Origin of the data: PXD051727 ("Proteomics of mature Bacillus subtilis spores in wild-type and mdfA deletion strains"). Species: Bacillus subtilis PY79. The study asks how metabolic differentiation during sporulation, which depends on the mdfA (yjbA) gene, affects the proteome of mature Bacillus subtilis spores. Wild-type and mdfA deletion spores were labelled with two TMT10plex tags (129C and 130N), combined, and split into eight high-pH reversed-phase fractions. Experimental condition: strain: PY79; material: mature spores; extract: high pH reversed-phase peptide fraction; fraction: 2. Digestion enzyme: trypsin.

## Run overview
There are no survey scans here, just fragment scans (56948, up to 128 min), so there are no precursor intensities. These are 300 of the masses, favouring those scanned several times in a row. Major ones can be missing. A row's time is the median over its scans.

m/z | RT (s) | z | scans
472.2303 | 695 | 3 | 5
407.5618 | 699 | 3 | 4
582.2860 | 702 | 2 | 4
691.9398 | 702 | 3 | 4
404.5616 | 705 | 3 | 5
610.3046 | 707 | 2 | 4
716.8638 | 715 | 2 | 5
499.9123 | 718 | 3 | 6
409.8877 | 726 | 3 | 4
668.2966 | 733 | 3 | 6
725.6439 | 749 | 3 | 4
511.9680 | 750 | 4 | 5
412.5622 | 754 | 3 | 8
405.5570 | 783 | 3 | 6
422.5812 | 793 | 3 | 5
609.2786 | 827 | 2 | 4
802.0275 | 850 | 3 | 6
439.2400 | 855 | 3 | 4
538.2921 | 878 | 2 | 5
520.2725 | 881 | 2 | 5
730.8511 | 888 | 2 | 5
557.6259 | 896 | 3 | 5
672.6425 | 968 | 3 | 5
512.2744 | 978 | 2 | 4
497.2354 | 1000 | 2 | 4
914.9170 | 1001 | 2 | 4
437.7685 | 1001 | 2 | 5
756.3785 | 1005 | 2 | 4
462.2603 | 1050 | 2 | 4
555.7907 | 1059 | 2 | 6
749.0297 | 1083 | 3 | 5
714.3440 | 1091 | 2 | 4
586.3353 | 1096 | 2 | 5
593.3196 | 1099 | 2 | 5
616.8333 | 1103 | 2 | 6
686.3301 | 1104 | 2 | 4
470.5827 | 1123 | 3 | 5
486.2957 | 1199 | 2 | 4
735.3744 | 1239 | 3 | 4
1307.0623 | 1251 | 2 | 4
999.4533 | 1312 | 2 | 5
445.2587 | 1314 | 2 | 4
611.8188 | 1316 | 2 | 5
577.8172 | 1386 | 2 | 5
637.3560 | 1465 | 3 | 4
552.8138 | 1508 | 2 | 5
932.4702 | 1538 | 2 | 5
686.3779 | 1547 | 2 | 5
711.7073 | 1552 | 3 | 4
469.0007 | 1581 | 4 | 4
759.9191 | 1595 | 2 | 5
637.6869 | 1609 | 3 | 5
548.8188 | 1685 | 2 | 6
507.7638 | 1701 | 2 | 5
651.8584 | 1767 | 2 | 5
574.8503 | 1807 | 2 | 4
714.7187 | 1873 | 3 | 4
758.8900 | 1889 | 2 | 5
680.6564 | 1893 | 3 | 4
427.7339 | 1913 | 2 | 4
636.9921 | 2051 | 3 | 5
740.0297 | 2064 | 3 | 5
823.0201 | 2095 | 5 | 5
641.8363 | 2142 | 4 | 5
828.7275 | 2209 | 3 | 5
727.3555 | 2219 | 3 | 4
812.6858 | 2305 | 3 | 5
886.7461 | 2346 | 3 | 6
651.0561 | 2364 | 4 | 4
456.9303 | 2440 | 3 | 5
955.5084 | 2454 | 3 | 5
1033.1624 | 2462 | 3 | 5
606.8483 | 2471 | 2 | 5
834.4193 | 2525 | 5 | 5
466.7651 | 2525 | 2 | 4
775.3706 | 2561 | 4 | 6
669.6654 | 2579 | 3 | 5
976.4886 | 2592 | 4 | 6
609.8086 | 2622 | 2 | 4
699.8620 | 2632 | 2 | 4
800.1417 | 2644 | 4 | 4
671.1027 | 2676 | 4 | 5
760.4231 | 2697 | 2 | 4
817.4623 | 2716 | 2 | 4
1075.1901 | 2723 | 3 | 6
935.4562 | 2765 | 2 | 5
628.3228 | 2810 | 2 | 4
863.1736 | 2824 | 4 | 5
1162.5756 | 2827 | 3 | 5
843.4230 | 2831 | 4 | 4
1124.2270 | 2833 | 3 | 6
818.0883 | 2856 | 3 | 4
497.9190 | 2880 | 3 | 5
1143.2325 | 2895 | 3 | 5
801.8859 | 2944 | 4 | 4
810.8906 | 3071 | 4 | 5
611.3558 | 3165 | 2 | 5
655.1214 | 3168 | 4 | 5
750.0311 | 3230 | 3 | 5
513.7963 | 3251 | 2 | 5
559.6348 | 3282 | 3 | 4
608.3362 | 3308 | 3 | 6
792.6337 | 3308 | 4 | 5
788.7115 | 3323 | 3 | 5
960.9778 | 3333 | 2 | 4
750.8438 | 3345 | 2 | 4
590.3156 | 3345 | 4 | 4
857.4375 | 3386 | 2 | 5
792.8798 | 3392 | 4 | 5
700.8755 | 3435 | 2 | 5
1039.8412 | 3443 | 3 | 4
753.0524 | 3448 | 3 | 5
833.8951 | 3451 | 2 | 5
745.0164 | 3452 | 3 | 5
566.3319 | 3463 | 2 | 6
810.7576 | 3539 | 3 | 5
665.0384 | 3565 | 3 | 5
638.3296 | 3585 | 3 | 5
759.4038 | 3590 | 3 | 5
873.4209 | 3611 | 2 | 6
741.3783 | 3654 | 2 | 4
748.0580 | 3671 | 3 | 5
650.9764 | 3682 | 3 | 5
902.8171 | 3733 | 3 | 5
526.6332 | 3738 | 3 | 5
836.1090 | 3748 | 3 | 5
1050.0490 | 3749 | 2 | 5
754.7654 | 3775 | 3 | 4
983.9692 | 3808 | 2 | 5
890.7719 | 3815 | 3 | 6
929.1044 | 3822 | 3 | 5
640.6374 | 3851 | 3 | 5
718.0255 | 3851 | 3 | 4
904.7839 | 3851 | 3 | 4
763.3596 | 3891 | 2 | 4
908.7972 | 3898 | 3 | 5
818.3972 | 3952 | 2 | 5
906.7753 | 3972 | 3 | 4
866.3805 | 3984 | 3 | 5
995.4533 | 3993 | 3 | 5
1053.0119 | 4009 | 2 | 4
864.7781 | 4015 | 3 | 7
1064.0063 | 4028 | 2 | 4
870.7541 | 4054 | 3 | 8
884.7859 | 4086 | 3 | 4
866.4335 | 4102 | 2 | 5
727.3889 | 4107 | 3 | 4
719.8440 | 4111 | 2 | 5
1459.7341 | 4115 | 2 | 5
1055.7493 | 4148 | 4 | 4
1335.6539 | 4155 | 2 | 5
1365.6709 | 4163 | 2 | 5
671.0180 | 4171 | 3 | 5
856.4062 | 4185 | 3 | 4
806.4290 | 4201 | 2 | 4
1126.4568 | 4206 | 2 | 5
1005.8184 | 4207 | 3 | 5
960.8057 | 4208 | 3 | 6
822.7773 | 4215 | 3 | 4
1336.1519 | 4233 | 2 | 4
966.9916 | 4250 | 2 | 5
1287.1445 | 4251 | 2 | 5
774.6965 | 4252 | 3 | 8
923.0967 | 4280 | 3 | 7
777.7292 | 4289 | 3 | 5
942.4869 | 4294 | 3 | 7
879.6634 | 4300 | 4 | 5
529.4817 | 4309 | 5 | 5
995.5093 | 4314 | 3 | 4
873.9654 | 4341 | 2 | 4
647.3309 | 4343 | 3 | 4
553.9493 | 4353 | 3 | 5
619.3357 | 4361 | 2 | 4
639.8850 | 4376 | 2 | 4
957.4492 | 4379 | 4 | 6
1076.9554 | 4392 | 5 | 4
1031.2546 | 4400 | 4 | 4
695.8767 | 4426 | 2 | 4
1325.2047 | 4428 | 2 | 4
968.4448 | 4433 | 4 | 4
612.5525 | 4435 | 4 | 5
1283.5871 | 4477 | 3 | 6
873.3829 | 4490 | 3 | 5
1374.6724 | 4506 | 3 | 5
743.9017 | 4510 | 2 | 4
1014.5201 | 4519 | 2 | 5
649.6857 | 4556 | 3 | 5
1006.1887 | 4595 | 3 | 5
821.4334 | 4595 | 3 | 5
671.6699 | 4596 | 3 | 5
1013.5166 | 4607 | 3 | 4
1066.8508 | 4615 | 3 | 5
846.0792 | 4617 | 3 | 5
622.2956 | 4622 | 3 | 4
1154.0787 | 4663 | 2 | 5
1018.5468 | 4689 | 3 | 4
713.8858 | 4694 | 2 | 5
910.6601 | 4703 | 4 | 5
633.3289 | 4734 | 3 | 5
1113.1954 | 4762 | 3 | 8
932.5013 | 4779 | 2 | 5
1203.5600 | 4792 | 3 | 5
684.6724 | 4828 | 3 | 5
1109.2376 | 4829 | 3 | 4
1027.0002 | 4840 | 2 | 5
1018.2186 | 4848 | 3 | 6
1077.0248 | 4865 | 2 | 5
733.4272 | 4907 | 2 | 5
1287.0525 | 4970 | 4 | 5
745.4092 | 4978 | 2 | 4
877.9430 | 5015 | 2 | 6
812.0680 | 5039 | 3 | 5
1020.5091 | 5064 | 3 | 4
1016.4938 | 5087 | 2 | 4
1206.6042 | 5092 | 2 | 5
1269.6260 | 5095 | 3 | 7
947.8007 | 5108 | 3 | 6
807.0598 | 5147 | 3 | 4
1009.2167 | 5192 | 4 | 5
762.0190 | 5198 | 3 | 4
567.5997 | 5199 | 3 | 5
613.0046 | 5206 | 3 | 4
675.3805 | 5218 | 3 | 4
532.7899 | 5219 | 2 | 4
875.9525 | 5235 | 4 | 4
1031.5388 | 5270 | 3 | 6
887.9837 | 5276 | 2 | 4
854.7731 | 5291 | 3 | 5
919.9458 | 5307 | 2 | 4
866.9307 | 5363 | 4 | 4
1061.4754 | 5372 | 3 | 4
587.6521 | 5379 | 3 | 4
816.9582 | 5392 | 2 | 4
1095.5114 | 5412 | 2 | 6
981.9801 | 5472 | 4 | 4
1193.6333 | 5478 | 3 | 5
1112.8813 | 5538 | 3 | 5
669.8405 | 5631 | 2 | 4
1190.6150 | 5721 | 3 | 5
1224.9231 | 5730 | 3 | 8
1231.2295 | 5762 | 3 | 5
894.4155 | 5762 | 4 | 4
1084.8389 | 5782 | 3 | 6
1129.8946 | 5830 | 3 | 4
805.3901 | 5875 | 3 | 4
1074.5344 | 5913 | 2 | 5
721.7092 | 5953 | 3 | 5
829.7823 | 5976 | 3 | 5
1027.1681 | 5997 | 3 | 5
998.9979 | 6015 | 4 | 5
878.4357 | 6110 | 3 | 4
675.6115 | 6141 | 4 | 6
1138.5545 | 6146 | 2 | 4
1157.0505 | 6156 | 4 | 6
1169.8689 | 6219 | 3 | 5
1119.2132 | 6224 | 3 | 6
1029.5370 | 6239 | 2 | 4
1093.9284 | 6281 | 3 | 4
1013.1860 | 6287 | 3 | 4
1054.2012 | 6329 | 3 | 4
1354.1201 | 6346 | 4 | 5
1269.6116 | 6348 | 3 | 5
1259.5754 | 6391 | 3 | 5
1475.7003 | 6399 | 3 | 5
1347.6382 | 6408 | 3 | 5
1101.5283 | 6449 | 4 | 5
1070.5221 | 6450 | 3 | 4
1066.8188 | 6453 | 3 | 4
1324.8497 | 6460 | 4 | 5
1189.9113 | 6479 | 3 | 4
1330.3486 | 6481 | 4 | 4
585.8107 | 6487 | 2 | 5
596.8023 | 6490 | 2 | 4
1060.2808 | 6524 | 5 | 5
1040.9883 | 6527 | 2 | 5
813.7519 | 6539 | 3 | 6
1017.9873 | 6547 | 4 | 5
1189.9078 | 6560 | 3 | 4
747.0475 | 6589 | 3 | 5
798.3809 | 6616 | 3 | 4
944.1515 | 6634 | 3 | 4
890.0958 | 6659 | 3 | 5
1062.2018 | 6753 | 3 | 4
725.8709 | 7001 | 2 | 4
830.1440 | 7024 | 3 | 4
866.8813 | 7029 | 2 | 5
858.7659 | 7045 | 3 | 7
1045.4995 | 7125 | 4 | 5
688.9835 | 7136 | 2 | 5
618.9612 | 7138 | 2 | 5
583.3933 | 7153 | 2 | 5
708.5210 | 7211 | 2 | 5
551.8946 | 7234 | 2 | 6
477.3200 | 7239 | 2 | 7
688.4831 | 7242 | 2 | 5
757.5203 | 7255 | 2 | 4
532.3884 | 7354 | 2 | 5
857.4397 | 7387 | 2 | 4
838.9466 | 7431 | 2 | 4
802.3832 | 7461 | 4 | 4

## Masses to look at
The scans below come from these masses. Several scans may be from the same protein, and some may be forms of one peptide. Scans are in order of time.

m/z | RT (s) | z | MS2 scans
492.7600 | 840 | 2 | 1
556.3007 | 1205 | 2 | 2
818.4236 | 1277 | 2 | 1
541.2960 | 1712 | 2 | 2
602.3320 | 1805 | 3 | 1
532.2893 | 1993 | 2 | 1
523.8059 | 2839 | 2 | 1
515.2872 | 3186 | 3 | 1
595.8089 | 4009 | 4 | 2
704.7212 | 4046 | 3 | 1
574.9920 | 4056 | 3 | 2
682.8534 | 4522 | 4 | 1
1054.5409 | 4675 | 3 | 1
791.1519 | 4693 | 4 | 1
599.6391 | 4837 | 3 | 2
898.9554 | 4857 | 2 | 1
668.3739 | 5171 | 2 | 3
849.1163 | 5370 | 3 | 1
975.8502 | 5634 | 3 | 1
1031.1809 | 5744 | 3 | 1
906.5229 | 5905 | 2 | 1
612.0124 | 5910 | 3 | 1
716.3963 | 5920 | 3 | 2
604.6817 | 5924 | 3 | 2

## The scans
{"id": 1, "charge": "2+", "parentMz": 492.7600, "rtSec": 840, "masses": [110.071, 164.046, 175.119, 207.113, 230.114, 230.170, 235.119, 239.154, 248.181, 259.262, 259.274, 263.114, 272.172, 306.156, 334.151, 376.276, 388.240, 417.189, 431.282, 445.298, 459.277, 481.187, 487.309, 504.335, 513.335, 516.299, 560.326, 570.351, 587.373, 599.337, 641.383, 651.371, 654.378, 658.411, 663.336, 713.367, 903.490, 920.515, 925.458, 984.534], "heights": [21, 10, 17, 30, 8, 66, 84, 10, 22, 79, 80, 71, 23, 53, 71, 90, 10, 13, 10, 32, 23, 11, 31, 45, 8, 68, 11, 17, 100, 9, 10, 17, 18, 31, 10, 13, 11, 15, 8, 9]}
Peak annotations:
ion	m/z
cleaved tag	230.17
b3	487.31
b4-H3PO4	570.35
y1	175.12
y4-NH3	481.19
b5-H3PO4	641.38
b2	388.24
Best match: [TMT6plex]-TGVT[Phospho]AAR (fairly high)

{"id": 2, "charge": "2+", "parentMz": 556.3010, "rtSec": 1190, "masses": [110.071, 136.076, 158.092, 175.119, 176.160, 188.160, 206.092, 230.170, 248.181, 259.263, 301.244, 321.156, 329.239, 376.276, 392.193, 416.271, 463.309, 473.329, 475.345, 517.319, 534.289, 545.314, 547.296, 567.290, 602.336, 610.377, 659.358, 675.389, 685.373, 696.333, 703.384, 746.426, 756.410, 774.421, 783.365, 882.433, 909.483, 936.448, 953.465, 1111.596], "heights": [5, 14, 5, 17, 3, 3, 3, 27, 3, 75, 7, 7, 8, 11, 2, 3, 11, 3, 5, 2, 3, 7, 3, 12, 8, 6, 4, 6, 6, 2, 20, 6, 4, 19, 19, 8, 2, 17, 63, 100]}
Peak annotations:
ion	m/z
precursor	1111.60
cleaved tag	230.17
b5	703.38
b6	774.42
y7	783.37
y1	175.12
imm(Y)	136.08
y5	567.29
b4	602.34
b1	329.24
y2-NH3	321.16
a1	301.24
b3	545.31
a5	675.39
a6	746.43
b5-H2O	685.37
y1-NH3	158.09
b6-H2O	756.41
precursor-H2O++	547.30
b2	416.27
y3-NH3	392.19
a3	517.32
y6	696.33
Best match: [TMT6plex]-VSEGTAYR (high)

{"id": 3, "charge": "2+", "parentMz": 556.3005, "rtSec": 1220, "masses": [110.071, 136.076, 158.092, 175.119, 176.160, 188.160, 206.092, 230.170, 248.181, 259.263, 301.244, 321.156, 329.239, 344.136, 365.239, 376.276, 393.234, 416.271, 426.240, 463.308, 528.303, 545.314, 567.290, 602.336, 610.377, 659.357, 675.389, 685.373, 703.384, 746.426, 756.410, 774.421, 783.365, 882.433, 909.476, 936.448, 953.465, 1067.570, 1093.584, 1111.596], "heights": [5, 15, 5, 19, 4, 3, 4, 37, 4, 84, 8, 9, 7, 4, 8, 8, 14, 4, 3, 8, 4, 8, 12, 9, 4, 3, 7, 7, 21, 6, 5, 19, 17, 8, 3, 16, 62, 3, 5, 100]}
The same precursor as scan 2. Recurring here: scan 2's b2, b3, b4, b5, b6, y1, y5 and y7.
Peak annotations:
ion	m/z
precursor	1111.60
cleaved tag	230.17
b5	703.38
b6	774.42
y1	175.12
y7	783.37
imm(Y)	136.08
y5	567.29
b4	602.34
y2-NH3	321.16
b3	545.31
a1	301.24
b1	329.24
b5-H2O	685.37
a5	675.39
a6	746.43
y1-NH3	158.09
b6-H2O	756.41
b2	416.27
Best match: [TMT6plex]-VSEGTAYR (high)

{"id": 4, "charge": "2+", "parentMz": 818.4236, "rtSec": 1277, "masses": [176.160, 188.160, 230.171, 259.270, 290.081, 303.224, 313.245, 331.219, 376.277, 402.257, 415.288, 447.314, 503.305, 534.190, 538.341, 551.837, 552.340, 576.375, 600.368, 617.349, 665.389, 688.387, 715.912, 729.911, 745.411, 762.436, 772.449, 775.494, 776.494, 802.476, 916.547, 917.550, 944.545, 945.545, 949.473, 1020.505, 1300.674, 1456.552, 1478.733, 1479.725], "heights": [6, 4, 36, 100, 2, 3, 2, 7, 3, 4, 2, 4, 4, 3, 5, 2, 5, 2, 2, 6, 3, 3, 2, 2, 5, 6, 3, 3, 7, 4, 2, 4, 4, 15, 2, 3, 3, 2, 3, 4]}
Peak annotations:
ion	m/z
cleaved tag	230.17
b1	331.22
b4	617.35
b6	745.41
b2	402.26
b3	503.31
a1	303.22
y4	534.19
b5	688.39
y2-H2O	290.08
b7++	551.84
b8++	600.37
Best match: [TMT6plex]-TATNAGK[TMT6plex]PEEC[Carbamidomethyl] (fairly high)

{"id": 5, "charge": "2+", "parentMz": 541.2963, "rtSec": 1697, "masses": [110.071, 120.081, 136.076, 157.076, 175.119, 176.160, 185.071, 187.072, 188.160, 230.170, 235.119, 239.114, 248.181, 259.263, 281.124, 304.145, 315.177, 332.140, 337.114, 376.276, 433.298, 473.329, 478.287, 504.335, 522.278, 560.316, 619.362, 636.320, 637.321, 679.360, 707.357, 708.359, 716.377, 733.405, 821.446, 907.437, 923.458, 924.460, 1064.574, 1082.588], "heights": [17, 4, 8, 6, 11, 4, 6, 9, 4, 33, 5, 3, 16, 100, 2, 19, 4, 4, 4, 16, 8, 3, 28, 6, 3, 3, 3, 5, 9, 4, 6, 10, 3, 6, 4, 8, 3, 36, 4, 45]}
Peak annotations:
ion	m/z
cleaved tag	230.17
y1	175.12
imm(Y)	136.08
b4	707.36
b3	636.32
a4	679.36
b2	522.28
y5	560.32
Best match: [TMT6plex]-YENALSR (fairly high)

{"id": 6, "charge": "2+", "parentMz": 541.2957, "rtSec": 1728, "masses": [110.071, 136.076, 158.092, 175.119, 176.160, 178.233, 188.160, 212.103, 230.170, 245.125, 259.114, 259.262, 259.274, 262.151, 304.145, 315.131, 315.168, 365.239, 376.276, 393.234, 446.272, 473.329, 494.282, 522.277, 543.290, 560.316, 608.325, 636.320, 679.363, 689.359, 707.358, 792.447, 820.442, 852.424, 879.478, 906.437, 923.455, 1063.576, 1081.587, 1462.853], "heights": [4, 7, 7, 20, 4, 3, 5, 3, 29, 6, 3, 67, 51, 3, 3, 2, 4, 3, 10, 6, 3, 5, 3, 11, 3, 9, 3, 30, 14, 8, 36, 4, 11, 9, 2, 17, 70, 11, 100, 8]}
Same precursor as scan 5. Recurring here: scan 5's b2, b3, b4, y1 and y5.
Peak annotations:
ion	m/z
precursor	1081.59
b4	707.36
b3	636.32
cleaved tag	230.17
y1	175.12
a4	679.36
b5	820.44
b2	522.28
y5	560.32
y6	689.36
imm(Y)	136.08
y1-NH3	158.09
y2-NH3	245.13
b1	393.23
a5	792.45
y2	262.15
a1	365.24
a2	494.28
y4	446.27
a3	608.33
y5-NH3	543.29
internal ENA	315.13
Best match: [TMT6plex]-YENALSR (high)

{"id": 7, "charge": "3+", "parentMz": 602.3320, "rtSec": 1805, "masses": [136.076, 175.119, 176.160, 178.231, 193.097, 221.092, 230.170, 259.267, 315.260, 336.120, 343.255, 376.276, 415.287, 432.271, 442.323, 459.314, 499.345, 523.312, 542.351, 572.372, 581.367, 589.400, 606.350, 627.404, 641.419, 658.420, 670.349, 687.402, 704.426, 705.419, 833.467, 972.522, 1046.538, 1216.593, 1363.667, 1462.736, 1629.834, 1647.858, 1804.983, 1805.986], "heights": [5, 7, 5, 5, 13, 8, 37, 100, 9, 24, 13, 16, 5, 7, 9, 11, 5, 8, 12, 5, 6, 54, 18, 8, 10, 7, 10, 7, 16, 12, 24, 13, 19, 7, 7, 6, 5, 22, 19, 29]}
Peak annotations:
ion	m/z
y3	589.40
cleaved tag	230.17
precursor isotope	1805.99
y5	833.47
precursor	1804.98
y4	704.43
b1	343.26
b7	972.52
b2	442.32
a1	315.26
b4	627.40
b9	1216.59
y4-NH3	687.40
y1	175.12
y10	1363.67
y11	1462.74
b3	499.35
y3-NH3	572.37
Best match: [TMT6plex]-LVGQTEDEN[Deamidated]GK[TMT6plex]R (high)

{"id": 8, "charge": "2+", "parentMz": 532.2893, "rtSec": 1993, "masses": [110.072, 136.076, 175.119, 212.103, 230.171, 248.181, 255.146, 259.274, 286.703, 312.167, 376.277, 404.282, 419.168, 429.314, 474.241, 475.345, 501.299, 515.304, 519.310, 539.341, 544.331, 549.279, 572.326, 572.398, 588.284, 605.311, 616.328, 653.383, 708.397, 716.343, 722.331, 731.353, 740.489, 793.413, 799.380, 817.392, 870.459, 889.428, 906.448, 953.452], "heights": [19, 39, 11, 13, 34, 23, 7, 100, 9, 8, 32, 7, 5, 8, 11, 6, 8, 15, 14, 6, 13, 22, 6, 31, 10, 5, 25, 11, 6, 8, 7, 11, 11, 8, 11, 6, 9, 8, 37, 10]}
Peak annotations:
ion	m/z
imm(Y)	136.08
cleaved tag	230.17
y5	549.28
b3	515.30
a4	544.33
y1	175.12
y3-NH3	312.17
y2-NH3	255.15
b4	572.33
Best match: [TMT6plex]-LGN[Deamidated]GYGPR (low)

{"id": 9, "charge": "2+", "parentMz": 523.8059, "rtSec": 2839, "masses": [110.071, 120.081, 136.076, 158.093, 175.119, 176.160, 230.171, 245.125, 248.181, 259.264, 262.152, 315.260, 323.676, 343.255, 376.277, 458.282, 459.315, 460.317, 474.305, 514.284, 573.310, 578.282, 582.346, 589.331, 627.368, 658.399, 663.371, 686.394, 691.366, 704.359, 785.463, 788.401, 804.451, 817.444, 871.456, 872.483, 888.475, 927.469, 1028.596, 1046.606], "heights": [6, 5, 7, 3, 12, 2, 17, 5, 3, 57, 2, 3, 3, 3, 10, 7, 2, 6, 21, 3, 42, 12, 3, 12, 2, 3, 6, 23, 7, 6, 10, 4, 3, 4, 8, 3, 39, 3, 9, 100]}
Peak annotations:
ion	m/z
precursor	1046.61
b3	573.31
b4	686.39
y4	474.31
cleaved tag	230.17
y1	175.12
y5	589.33
b5	785.46
b2	458.28
y6	704.36
y2-NH3	245.13
y1-NH3	158.09
b1	343.26
a4	658.40
a1	315.26
y2	262.15
Best match: [TMT6plex]-LDDIVSR (high)

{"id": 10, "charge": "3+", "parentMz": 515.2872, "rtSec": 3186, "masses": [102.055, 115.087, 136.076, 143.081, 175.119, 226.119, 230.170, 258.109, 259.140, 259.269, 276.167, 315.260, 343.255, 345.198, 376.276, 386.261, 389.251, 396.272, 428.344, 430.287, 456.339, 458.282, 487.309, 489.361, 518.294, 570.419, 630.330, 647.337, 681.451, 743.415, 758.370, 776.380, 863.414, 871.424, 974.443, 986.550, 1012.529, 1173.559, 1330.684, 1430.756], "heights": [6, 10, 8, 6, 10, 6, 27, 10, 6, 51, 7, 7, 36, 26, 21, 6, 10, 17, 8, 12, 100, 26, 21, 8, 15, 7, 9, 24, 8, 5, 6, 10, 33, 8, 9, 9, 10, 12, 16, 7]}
Peak annotations:
ion	m/z
b2	456.34
b1	343.26
y7	863.41
cleaved tag	230.17
y5	647.34
y4	518.29
y6	776.38
y3	389.25
y1	175.12
y8-NH3	974.44
a2	428.34
b4	681.45
a1	315.26
y2	276.17
imm(E)	102.06
y6-H2O	758.37
internal PQ	226.12
y2-NH3	259.14
Best match: [TMT6plex]-LLPQSEEEITR (high)

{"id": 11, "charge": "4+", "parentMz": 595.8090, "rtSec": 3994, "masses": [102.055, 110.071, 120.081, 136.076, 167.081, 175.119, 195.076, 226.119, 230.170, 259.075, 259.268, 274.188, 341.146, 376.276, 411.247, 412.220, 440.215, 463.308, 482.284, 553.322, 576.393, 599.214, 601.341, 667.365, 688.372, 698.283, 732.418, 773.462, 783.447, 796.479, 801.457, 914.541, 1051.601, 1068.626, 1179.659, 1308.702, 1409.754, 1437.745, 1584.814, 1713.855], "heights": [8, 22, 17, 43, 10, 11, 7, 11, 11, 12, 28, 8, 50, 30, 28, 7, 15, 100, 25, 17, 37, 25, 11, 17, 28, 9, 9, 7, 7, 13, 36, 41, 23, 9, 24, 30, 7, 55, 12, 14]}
Peak annotations:
ion	m/z
b10	1437.75
b6	914.54
b5	801.46
b9	1308.70
y3	411.25
b4	688.37
y4	482.28
b8	1179.66
b7	1051.60
imm(H)	110.07
y6	667.37
imm(F)	120.08
y5	553.32
b12	1713.86
b11	1584.81
y1	175.12
b3	601.34
cleaved tag	230.17
imm(E)	102.06
y2	274.19
a5	773.46
b5-H2O	783.45
a10	1409.75
Best match: [TMT6plex]-ELESLIHQEEFENAAHVR (high)

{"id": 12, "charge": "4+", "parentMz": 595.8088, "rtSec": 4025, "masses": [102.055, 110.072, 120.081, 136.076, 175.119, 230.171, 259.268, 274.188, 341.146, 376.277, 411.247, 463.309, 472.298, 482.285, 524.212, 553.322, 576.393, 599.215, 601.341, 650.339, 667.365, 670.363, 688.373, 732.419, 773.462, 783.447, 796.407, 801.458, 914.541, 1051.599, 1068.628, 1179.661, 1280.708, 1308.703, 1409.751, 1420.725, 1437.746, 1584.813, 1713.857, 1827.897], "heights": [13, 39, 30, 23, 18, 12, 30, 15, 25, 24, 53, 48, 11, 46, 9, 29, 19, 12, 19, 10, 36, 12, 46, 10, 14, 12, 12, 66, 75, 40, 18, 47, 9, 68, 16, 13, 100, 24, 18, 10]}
Same precursor as scan 11. Shared peaks include that scan's b11, b12, y1, y2, y3, y4, y5 and y6.
Peak annotations:
ion	m/z
b10	1437.75
b6	914.54
b9	1308.70
b5	801.46
y3	411.25
b8	1179.66
b4	688.37
y4	482.29
b7	1051.60
imm(H)	110.07
y6	667.37
imm(F)	120.08
y5	553.32
b11	1584.81
b3	601.34
b12	1713.86
y1	175.12
a10	1409.75
y2	274.19
a5	773.46
imm(E)	102.06
b10-NH3	1420.73
y7	796.41
b5-H2O	783.45
b4-H2O	670.36
cleaved tag	230.17
b2	472.30
y6-NH3	650.34
b13	1827.90
a9	1280.71
internal HQEE	524.21
Best match: [TMT6plex]-ELESLIHQEEFENAAHVR (high)

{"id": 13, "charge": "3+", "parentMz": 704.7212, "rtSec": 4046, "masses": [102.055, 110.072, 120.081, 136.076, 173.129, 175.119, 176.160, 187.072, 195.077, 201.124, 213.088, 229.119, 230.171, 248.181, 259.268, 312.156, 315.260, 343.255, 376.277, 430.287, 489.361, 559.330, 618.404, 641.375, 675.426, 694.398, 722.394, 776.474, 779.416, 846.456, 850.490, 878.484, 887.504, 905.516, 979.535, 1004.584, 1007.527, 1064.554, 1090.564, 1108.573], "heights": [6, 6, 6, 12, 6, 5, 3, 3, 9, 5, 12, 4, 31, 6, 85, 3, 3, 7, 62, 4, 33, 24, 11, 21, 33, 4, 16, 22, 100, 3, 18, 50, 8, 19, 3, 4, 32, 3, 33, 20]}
Peak annotations:
ion	m/z
b5	779.42
y1	376.28
b6	878.48
y4	675.43
y2	489.36
b8-H2O	1090.56
b7	1007.53
cleaved tag	230.17
b3	559.33
y5	776.47
b8	1108.57
y6	905.52
a6	850.49
b4	722.39
imm(Y)	136.08
y3	618.40
y6-H2O	887.50
b1	343.26
internal TV-CO	173.13
imm(E)	102.06
internal TV	201.12
b2	430.29
internal VE	229.12
a4	694.40
y7	1004.58
a7	979.54
a1	315.26
internal GE	187.07
Best match: [TMT6plex]-ISEYGVETVETGEIK[TMT6plex] (high)

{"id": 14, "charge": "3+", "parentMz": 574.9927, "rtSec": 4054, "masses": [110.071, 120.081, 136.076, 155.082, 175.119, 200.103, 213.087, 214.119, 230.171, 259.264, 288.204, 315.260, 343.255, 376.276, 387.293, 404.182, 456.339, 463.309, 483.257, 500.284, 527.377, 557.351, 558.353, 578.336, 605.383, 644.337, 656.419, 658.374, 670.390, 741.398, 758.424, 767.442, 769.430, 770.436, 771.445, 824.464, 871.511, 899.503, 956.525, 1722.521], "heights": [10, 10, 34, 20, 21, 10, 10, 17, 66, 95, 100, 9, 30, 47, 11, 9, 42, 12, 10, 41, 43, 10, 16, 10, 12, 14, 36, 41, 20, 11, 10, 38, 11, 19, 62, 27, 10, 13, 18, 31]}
Peak annotations:
ion	m/z
y2	288.20
cleaved tag	230.17
b5	771.45
b3	527.38
b2	456.34
y4	500.28
y7	767.44
b4	656.42
b1	343.26
y8	824.46
y1	175.12
internal GP	155.08
y6	670.39
b7	956.53
b6	899.50
a6	871.51
internal PD	213.09
y4-NH3	483.26
a1	315.26
Best match: [TMT6plex]-IIAEDQGPGIPDIR (high)

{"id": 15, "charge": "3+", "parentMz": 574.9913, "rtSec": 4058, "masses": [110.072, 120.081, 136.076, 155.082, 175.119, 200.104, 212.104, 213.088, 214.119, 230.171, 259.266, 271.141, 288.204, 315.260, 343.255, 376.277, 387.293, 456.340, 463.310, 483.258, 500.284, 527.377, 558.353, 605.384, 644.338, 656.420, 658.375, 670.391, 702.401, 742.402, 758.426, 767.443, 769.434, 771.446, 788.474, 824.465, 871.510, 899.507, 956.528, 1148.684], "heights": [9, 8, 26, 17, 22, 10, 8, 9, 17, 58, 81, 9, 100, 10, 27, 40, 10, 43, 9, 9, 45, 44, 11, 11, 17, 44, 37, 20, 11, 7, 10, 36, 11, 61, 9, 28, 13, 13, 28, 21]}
The same precursor as scan 14 and at about the same time. The peaks in common include that scan's b6, b7, y1, y2, y4, y6, y7 and y8.
Peak annotations:
ion	m/z
y2	288.20
b5	771.45
cleaved tag	230.17
y4	500.28
b4	656.42
b3	527.38
b2	456.34
y7	767.44
y8	824.47
b7	956.53
b1	343.26
y1	175.12
y6	670.39
internal GP	155.08
b6	899.51
a6	871.51
a1	315.26
internal PD	213.09
y4-NH3	483.26
internal GPG	212.10
Best match: [TMT6plex]-IIAEDQGPGIPDIR (high)

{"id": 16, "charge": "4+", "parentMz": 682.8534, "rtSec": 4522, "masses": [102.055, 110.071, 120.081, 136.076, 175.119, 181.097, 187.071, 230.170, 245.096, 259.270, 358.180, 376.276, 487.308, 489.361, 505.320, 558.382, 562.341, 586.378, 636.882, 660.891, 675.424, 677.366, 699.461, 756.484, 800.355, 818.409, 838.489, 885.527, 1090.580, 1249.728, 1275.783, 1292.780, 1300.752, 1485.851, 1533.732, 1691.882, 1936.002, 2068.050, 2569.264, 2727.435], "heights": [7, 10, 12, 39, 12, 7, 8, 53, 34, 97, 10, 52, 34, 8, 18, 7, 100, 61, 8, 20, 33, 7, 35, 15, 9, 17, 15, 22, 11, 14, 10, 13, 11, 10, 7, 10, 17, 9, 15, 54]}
Peak annotations:
ion	m/z
y3	562.34
b4	586.38
cleaved tag	230.17
y1	376.28
imm(Y)	136.08
b5	699.46
internal PM[Oxidation]	245.10
b3	487.31
y4	675.42
b7	885.53
y2	505.32
y5	838.49
b6	756.48
internal PM[Oxidation]L	358.18
internal GE	187.07
a4	558.38
b13	1533.73
imm(E)	102.06
Best match: [TMT6plex]-GTVVIGEGEM[Oxidation]DEAPM[Oxidation]LYIGEK[TMT6plex] (high)

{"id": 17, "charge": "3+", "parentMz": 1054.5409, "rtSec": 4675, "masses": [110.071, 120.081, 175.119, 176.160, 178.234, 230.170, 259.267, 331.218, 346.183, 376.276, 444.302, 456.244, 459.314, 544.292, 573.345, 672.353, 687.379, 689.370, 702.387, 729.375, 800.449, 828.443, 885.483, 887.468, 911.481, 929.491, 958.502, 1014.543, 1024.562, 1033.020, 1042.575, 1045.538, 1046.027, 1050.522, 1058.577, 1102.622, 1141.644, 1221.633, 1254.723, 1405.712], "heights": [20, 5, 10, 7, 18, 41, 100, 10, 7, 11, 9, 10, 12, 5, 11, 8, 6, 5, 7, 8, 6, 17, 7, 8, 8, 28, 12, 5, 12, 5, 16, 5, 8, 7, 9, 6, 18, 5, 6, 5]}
Peak annotations:
ion	m/z
cleaved tag	230.17
b7	929.49
imm(H)	110.07
b9	1141.64
b6	828.44
b8	1042.58
y2-CH4SO	459.31
b8-H2O	1024.56
y1	376.28
b5	729.38
b4	672.35
b7-H2O	911.48
b10	1254.72
a6	800.45
b3	544.29
y4-CH4SO	689.37
Best match: [TMT6plex]-ANEQGVTLVINTDAHNIEM[Oxidation]LDDM[Oxidation]K[TMT6plex] (fairly high)

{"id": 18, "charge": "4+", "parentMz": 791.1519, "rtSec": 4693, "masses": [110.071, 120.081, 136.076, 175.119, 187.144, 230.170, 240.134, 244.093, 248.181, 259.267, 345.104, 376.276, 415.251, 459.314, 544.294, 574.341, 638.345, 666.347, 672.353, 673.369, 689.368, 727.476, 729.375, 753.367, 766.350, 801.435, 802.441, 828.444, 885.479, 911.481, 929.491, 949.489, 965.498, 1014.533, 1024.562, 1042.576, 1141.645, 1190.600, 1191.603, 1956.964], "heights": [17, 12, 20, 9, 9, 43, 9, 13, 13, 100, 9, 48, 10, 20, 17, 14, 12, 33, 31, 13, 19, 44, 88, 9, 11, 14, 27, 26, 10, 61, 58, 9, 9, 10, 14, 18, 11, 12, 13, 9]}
The same neutral mass as scan 17, at another charge and at about the same time. The peaks in common include that scan's b3, b4, b5, b6, b7, b8, b9 and y1.
Peak annotations:
ion	m/z
b5	729.38
b7-H2O	911.48
b7	929.49
y1	376.28
cleaved tag	230.17
b4	672.35
b6	828.44
y2-CH4SO	459.31
y4-CH4SO	689.37
b8	1042.58
imm(H)	110.07
b3	544.29
y3-CH4SO	574.34
b8-H2O	1024.56
internal NE	244.09
y3	638.35
b9	1141.65
b2	415.25
y15-CH4SO	1956.96
y4	753.37
y6-CH4SO	949.49
Best match: [TMT6plex]-ANEQGVTLVINTDAHNIEM[Oxidation]LDDM[Oxidation]K[TMT6plex] (fairly high)

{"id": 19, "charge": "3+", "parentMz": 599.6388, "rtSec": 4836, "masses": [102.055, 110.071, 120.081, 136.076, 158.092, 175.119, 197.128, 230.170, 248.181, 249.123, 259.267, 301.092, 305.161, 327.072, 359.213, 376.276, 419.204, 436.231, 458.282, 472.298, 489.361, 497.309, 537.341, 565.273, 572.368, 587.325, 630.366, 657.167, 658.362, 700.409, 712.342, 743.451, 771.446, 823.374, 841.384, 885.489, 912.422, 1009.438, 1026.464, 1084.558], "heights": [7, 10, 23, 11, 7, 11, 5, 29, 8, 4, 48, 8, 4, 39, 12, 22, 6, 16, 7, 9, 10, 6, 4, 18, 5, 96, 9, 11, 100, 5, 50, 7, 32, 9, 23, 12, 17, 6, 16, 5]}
Peak annotations:
ion	m/z
b4	658.36
b3	587.33
y5	712.34
b5	771.45
cleaved tag	230.17
y6	841.38
imm(F)	120.08
y4	565.27
y7	912.42
y8	1026.46
y3	436.23
b1	359.21
b6	885.49
y1	175.12
y6-H2O	823.37
a4	630.37
b2	472.30
a5	743.45
y1-NH3	158.09
imm(E)	102.06
y8-NH3	1009.44
y3-NH3	419.20
y2-NH3	305.16
Best match: [TMT6plex]-EIDALNAEFENFR (high)

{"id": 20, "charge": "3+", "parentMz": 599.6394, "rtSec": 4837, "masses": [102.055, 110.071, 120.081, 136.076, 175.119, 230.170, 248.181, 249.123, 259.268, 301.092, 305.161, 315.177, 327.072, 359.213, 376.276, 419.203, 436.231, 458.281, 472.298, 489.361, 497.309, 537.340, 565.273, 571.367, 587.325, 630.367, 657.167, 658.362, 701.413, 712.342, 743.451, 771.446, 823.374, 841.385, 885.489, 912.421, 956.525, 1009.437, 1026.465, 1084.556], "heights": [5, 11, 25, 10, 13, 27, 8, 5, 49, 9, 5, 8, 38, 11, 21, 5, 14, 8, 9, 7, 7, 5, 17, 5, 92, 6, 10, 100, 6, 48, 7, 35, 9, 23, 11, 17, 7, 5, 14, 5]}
The same precursor as scan 19 and at about the same time. The peaks in common include that scan's b6, y1, y3, y4, y5, y6, y7 and y8.
Peak annotations:
ion	m/z
b4	658.36
b3	587.33
y5	712.34
b5	771.45
cleaved tag	230.17
imm(F)	120.08
y6	841.39
y7	912.42
y4	565.27
y3	436.23
y8	1026.47
y1	175.12
b6	885.49
b1	359.21
b2	472.30
y6-H2O	823.37
b7	956.53
a5	743.45
a4	630.37
imm(E)	102.06
y8-NH3	1009.44
y2-NH3	305.16
y3-NH3	419.20
Best match: [TMT6plex]-EIDALNAEFENFR (high)

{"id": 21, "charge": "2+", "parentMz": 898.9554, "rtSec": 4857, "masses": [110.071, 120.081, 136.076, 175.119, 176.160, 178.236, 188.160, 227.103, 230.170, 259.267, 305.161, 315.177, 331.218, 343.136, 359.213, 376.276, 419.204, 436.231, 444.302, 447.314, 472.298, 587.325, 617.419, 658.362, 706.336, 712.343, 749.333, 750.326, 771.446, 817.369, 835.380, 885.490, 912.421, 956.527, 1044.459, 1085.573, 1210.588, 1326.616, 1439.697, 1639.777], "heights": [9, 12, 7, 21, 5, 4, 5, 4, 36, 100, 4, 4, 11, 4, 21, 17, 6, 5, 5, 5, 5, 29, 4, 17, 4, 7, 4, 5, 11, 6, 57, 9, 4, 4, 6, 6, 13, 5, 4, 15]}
Same neutral mass as scan 20, in a different charge state and at about the same time. Shared peaks include scan 20's b4, b5, b6, b7, y1, y3, y5 and y7.
Peak annotations:
ion	m/z
cleaved tag	230.17
b3	587.33
y1	175.12
b1	359.21
b4	658.36
y10	1210.59
imm(F)	120.08
a1	331.22
b5	771.45
b6	885.49
y5	712.34
b8	1085.57
y3-NH3	419.20
y3	436.23
b2	472.30
a2	444.30
b7	956.53
y2-NH3	305.16
y7	912.42
Best match: [TMT6plex]-EIDALNAEFENFR (high)

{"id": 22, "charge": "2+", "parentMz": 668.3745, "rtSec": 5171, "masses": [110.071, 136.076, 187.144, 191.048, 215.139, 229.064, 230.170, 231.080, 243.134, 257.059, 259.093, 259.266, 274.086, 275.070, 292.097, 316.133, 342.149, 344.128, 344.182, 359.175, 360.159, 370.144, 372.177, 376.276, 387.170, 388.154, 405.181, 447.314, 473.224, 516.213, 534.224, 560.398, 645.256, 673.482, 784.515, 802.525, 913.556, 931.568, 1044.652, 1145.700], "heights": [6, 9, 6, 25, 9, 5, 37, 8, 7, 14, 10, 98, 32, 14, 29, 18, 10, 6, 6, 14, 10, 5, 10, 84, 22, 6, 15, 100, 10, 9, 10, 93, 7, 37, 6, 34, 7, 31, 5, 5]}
Peak annotations: none
Best match: no reliable match

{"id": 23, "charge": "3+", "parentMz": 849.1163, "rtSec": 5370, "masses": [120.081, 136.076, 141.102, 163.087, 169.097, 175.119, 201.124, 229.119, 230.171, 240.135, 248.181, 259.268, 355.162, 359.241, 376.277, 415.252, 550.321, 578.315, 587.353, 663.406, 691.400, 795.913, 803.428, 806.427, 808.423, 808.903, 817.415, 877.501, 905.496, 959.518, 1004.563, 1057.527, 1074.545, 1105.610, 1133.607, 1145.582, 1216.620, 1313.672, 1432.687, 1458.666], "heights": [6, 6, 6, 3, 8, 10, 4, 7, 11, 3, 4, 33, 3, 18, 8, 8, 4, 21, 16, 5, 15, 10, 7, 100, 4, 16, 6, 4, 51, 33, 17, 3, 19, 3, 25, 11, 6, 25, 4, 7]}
Peak annotations:
ion	m/z
b5	806.43
b6	905.50
y9	959.52
y13	1313.67
b8	1133.61
b3	578.32
y10	1074.55
y3	359.24
b7	1004.56
y5	587.35
b4	691.40
cleaved tag	230.17
y11	1145.58
y1	175.12
b2	415.25
internal PA	169.10
y7	803.43
internal ID	229.12
imm(Y)	136.08
internal PA-CO	141.10
y12	1216.62
a4	663.41
a3	550.32
a6	877.50
internal VT	201.12
internal PAA	240.14
internal PAAD	355.16
a8	1105.61
y10-NH3	1057.53
Best match: [TMT6plex]-GQYIDVVEVPAADGVTDLDALR (high)

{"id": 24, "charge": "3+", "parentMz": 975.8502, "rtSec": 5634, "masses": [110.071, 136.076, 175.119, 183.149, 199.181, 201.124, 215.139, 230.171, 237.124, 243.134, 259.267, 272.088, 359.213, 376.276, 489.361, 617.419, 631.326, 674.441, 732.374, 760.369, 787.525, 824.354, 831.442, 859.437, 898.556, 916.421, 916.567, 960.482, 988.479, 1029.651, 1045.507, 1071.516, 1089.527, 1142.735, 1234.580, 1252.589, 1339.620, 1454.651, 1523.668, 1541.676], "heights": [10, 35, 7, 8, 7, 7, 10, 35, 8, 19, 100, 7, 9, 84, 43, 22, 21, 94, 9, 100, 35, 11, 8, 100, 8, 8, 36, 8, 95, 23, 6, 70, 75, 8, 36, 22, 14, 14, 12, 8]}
Peak annotations:
ion	m/z
b6	859.44
b5	760.37
b7	988.48
y4	674.44
y1	376.28
b8	1089.53
b8-H2O	1071.52
y2	489.36
b9-H2O	1234.58
y6	916.57
cleaved tag	230.17
imm(Y)	136.08
y5	787.53
y7	1029.65
b9	1252.59
y3	617.42
b4	631.33
internal IE	243.13
b10	1339.62
b11	1454.65
b12-H2O	1523.67
internal IE-CO	215.14
b1	359.21
a5	732.37
y8	1142.74
b12	1541.68
y6-H2O	898.56
a7	960.48
a6	831.44
internal SI	201.12
Best match: [TMT6plex]-ESGQEVETYSDSIELIELGQIK[TMT6plex] (high)

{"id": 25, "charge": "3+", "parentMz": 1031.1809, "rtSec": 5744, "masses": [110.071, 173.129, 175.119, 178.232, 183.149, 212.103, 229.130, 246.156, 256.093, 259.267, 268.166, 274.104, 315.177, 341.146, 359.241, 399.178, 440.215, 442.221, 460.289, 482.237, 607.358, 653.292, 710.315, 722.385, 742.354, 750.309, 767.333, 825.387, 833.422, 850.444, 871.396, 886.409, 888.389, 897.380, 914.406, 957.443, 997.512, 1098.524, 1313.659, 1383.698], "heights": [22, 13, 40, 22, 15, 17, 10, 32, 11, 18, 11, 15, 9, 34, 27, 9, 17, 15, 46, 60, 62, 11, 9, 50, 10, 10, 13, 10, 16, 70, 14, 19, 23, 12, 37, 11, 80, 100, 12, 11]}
Peak annotations:
ion	m/z
y10	1098.52
y4	482.24
y1	175.12
internal EPN	341.15
y8	888.39
internal PNEV	440.22
a2	173.13
y13	1383.70
internal PIG	268.17
b8-H2O	825.39
Best match: TVSYGATYIAEPNEVIATLPIGYADGYSR (low)

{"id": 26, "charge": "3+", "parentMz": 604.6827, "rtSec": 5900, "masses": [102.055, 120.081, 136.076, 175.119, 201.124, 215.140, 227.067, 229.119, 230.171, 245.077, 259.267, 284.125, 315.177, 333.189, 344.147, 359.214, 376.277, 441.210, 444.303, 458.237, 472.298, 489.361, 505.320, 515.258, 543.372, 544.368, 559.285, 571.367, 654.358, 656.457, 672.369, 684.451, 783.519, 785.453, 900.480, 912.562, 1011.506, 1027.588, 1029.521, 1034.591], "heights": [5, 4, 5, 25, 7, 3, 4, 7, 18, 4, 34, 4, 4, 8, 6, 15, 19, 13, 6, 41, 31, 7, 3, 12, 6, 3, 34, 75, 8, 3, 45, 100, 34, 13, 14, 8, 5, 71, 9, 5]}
Peak annotations:
ion	m/z
b4	684.45
b3	571.37
b7	1027.59
y6	672.37
y4	458.24
y5	559.29
b5	783.52
b2	472.30
y1	175.12
cleaved tag	230.17
b1	359.21
y8	900.48
y4-NH3	441.21
y7	785.45
y9	1029.52
b6	912.56
y6-H2O	654.36
internal VE-CO	201.12
internal VE	229.12
internal VED	344.15
a2	444.30
a3	543.37
y9-H2O	1011.51
imm(E)	102.06
internal ED	245.08
internal ED-H2O	227.07
internal PAD	284.13
internal LT	215.14
a4	656.46
Best match: [TMT6plex]-EIVLVEDILTPADR (high)

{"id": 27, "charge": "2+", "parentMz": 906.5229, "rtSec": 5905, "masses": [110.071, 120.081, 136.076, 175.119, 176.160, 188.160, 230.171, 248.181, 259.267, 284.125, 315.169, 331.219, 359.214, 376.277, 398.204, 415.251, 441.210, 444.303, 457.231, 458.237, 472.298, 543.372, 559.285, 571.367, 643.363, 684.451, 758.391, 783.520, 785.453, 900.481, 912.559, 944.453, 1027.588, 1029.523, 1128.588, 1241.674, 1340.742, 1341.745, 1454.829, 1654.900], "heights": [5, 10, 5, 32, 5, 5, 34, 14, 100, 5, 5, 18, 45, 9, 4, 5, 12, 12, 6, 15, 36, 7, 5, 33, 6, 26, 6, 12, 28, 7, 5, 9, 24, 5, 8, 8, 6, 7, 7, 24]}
The same neutral mass as scan 26, in a different charge state and at about the same time. Shared peaks include scan 26's b6, b7, y1, y4, y5, y7, y8 and y9.
Peak annotations:
ion	m/z
b1	359.21
b2	472.30
cleaved tag	230.17
b3	571.37
y1	175.12
y7	785.45
b4	684.45
b7	1027.59
a1	331.22
y4	458.24
y4-NH3	441.21
b5	783.52
a2	444.30
y11	1241.67
y10	1128.59
y12 isotope	1341.75
y8	900.48
a3	543.37
y12	1340.74
internal LVED	457.23
y9	1029.52
internal PAD	284.13
y5	559.29
b6	912.56
Best match: [TMT6plex]-EIVLVEDILTPADR (high)

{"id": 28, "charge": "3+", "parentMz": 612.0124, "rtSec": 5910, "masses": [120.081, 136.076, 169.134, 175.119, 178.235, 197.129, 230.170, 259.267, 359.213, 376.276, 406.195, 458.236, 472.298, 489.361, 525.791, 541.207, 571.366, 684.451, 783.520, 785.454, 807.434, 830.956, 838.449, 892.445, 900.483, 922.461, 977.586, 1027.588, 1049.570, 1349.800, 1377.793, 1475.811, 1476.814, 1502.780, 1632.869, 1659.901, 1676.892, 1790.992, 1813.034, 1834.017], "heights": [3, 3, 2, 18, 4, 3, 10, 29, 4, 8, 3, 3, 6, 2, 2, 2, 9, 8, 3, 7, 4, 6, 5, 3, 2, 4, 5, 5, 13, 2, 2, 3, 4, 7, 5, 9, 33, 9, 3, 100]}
Relative to scan 27, the neutral mass is about 21.98 Da heavier. Shared peaks include scan 27's b1, b2, b3, b4, b5, y1, y4 and y7. Shifted by that mass: that scan's b7 to 1049.57, y8 to 922.46.
Peak annotations:
ion	m/z
precursor	1834.02
y1	175.12
b7	1049.57
cleaved tag	230.17
b13	1659.90
b3	571.37
b4	684.45
y7	785.45
b2	472.30
b1	359.21
y8	922.46
y13 isotope	1476.81
y13	1475.81
y4	458.24
b5	783.52
Best match: [TMT6plex]-EIVLVEDILTPADR + a sodium ion in place of a proton (+21.982 Da) (site open) (fairly high)

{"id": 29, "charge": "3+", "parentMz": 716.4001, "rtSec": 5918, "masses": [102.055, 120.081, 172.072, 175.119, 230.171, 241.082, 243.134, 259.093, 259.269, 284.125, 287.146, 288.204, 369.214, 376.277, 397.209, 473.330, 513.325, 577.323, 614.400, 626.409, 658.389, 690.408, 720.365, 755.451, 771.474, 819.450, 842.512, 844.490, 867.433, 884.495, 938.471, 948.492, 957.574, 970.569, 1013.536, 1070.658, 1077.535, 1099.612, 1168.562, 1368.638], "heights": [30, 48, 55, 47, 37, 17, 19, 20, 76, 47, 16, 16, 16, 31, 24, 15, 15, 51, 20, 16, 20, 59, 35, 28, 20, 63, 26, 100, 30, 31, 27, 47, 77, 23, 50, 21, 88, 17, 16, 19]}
Peak annotations:
ion	m/z
y7	844.49
b7	1077.54
y8	957.57
b5	819.45
b4	690.41
b3	577.32
b7-CH4SO	1013.54
y1	175.12
b6	948.49
cleaved tag	230.17
b6-CH4SO	884.50
imm(E)	102.06
b5-CH4SO	755.45
y9	1070.66
y5	614.40
internal EE	259.09
internal LE	243.13
internal EE-H2O	241.08
b4-CH4SO	626.41
y2	288.20
b3-CH4SO	513.33
Best match: [TMT6plex]-M[Oxidation]TVLEEELLETNLVIR (high)

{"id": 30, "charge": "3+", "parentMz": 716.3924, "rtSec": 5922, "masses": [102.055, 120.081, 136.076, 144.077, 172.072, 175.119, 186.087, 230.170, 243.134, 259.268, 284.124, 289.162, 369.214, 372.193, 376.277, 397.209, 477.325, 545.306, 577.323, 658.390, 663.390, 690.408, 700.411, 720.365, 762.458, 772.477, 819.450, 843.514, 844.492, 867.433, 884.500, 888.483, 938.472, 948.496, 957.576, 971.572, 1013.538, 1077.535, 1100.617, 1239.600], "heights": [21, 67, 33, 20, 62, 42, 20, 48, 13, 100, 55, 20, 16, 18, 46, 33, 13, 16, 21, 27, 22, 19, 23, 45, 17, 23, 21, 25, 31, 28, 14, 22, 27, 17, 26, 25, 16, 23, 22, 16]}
Same precursor as scan 29 and at about the same time. Recurring here: scan 29's b3, b4, b5, b6, b7, y1, y7 and y8.
Peak annotations:
ion	m/z
cleaved tag	230.17
y1	175.12
y7	844.49
y8	957.58
b7	1077.54
b5	819.45
imm(E)	102.06
b3	577.32
b4	690.41
b6	948.50
b7-CH4SO	1013.54
b6-CH4SO	884.50
Best match: [TMT6plex]-M[Oxidation]TVLEEELLETNLVIR (fairly high)

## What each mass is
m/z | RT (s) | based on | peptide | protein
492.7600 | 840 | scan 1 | [TMT6plex]-TGVT[Phospho]AAR | polX
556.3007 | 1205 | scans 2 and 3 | [TMT6plex]-VSEGTAYR | ytoI
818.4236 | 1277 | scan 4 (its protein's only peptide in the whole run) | [TMT6plex]-TATNAGK[TMT6plex]PEEC[Carbamidomethyl] | sufA (rests on one peptide)
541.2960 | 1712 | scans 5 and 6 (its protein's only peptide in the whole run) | [TMT6plex]-YENALSR | mutSB (rests on one peptide)
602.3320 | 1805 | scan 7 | [TMT6plex]-LVGQTEDEN[Deamidated]GK[TMT6plex]R | gcvPA
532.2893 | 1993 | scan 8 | [TMT6plex]-LGN[Deamidated]GYGPR (uncertain) | glpX, if the peptide is right
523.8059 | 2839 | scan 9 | [TMT6plex]-LDDIVSR | ytoI
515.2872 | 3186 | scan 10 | [TMT6plex]-LLPQSEEEITR | glpX
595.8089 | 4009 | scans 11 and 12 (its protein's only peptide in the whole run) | [TMT6plex]-ELESLIHQEEFENAAHVR | mcsA (rests on one peptide)
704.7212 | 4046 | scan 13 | [TMT6plex]-ISEYGVETVETGEIK[TMT6plex] | polX
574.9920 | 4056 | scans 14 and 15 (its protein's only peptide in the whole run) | [TMT6plex]-IIAEDQGPGIPDIR | rsbT (rests on one peptide)
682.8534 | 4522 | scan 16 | [TMT6plex]-GTVVIGEGEM[Oxidation]DEAPM[Oxidation]LYIGEK[TMT6plex] | glpX
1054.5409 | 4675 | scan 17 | [TMT6plex]-ANEQGVTLVINTDAHNIEM[Oxidation]LDDM[Oxidation]K[TMT6plex] | polX
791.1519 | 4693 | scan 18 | [TMT6plex]-ANEQGVTLVINTDAHNIEM[Oxidation]LDDM[Oxidation]K[TMT6plex] | polX
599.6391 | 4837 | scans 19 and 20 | [TMT6plex]-EIDALNAEFENFR | polX
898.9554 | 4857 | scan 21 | [TMT6plex]-EIDALNAEFENFR | polX
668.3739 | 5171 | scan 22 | no label | -
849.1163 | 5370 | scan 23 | [TMT6plex]-GQYIDVVEVPAADGVTDLDALR | gcvPA
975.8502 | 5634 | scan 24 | [TMT6plex]-ESGQEVETYSDSIELIELGQIK[TMT6plex] | polX
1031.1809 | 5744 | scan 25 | TVSYGATYIAEPNEVIATLPIGYADGYSR (uncertain) | alr2, if the peptide is right
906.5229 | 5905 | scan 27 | [TMT6plex]-EIVLVEDILTPADR | ytoI
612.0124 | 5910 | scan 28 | [TMT6plex]-EIVLVEDILTPADR, carrying a sodium ion in place of a proton (+21.982 Da) at an undetermined site | ytoI
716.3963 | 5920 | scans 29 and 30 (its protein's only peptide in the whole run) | [TMT6plex]-M[Oxidation]TVLEEELLETNLVIR | yqzD (rests on one peptide)
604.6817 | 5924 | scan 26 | [TMT6plex]-EIVLVEDILTPADR | ytoI

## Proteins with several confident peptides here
- Scans 1, 13, 17, 18, 19, 20, 21 and 24: 5 peptides of DNA polymerase/3'-5' exonuclease PolX (polX, P94544). These scans cover residues 277-291, 314-335, 392-404 and 514-544 of its 570 residues.
- Scans 2, 3, 9, 26, 27 and 28: 3 peptides of Uncharacterized protein YtoI (ytoI, O34921). These scans cover residues 32-39, 187-200 and 319-325 of its 439 residues.
- Scans 7 and 23: 2 peptides of Probable glycine dehydrogenase (decarboxylating) subunit 1 (gcvPA, P54376). These scans cover residues 178-199 and 295-306 of its 448 residues.
- Scans 10 and 16: 2 peptides of Fructose-1,6-bisphosphatase class 2 (glpX, Q03224). These scans cover residues 51-71 and 232-242 of its 321 residues. Scan 8 may belong here too.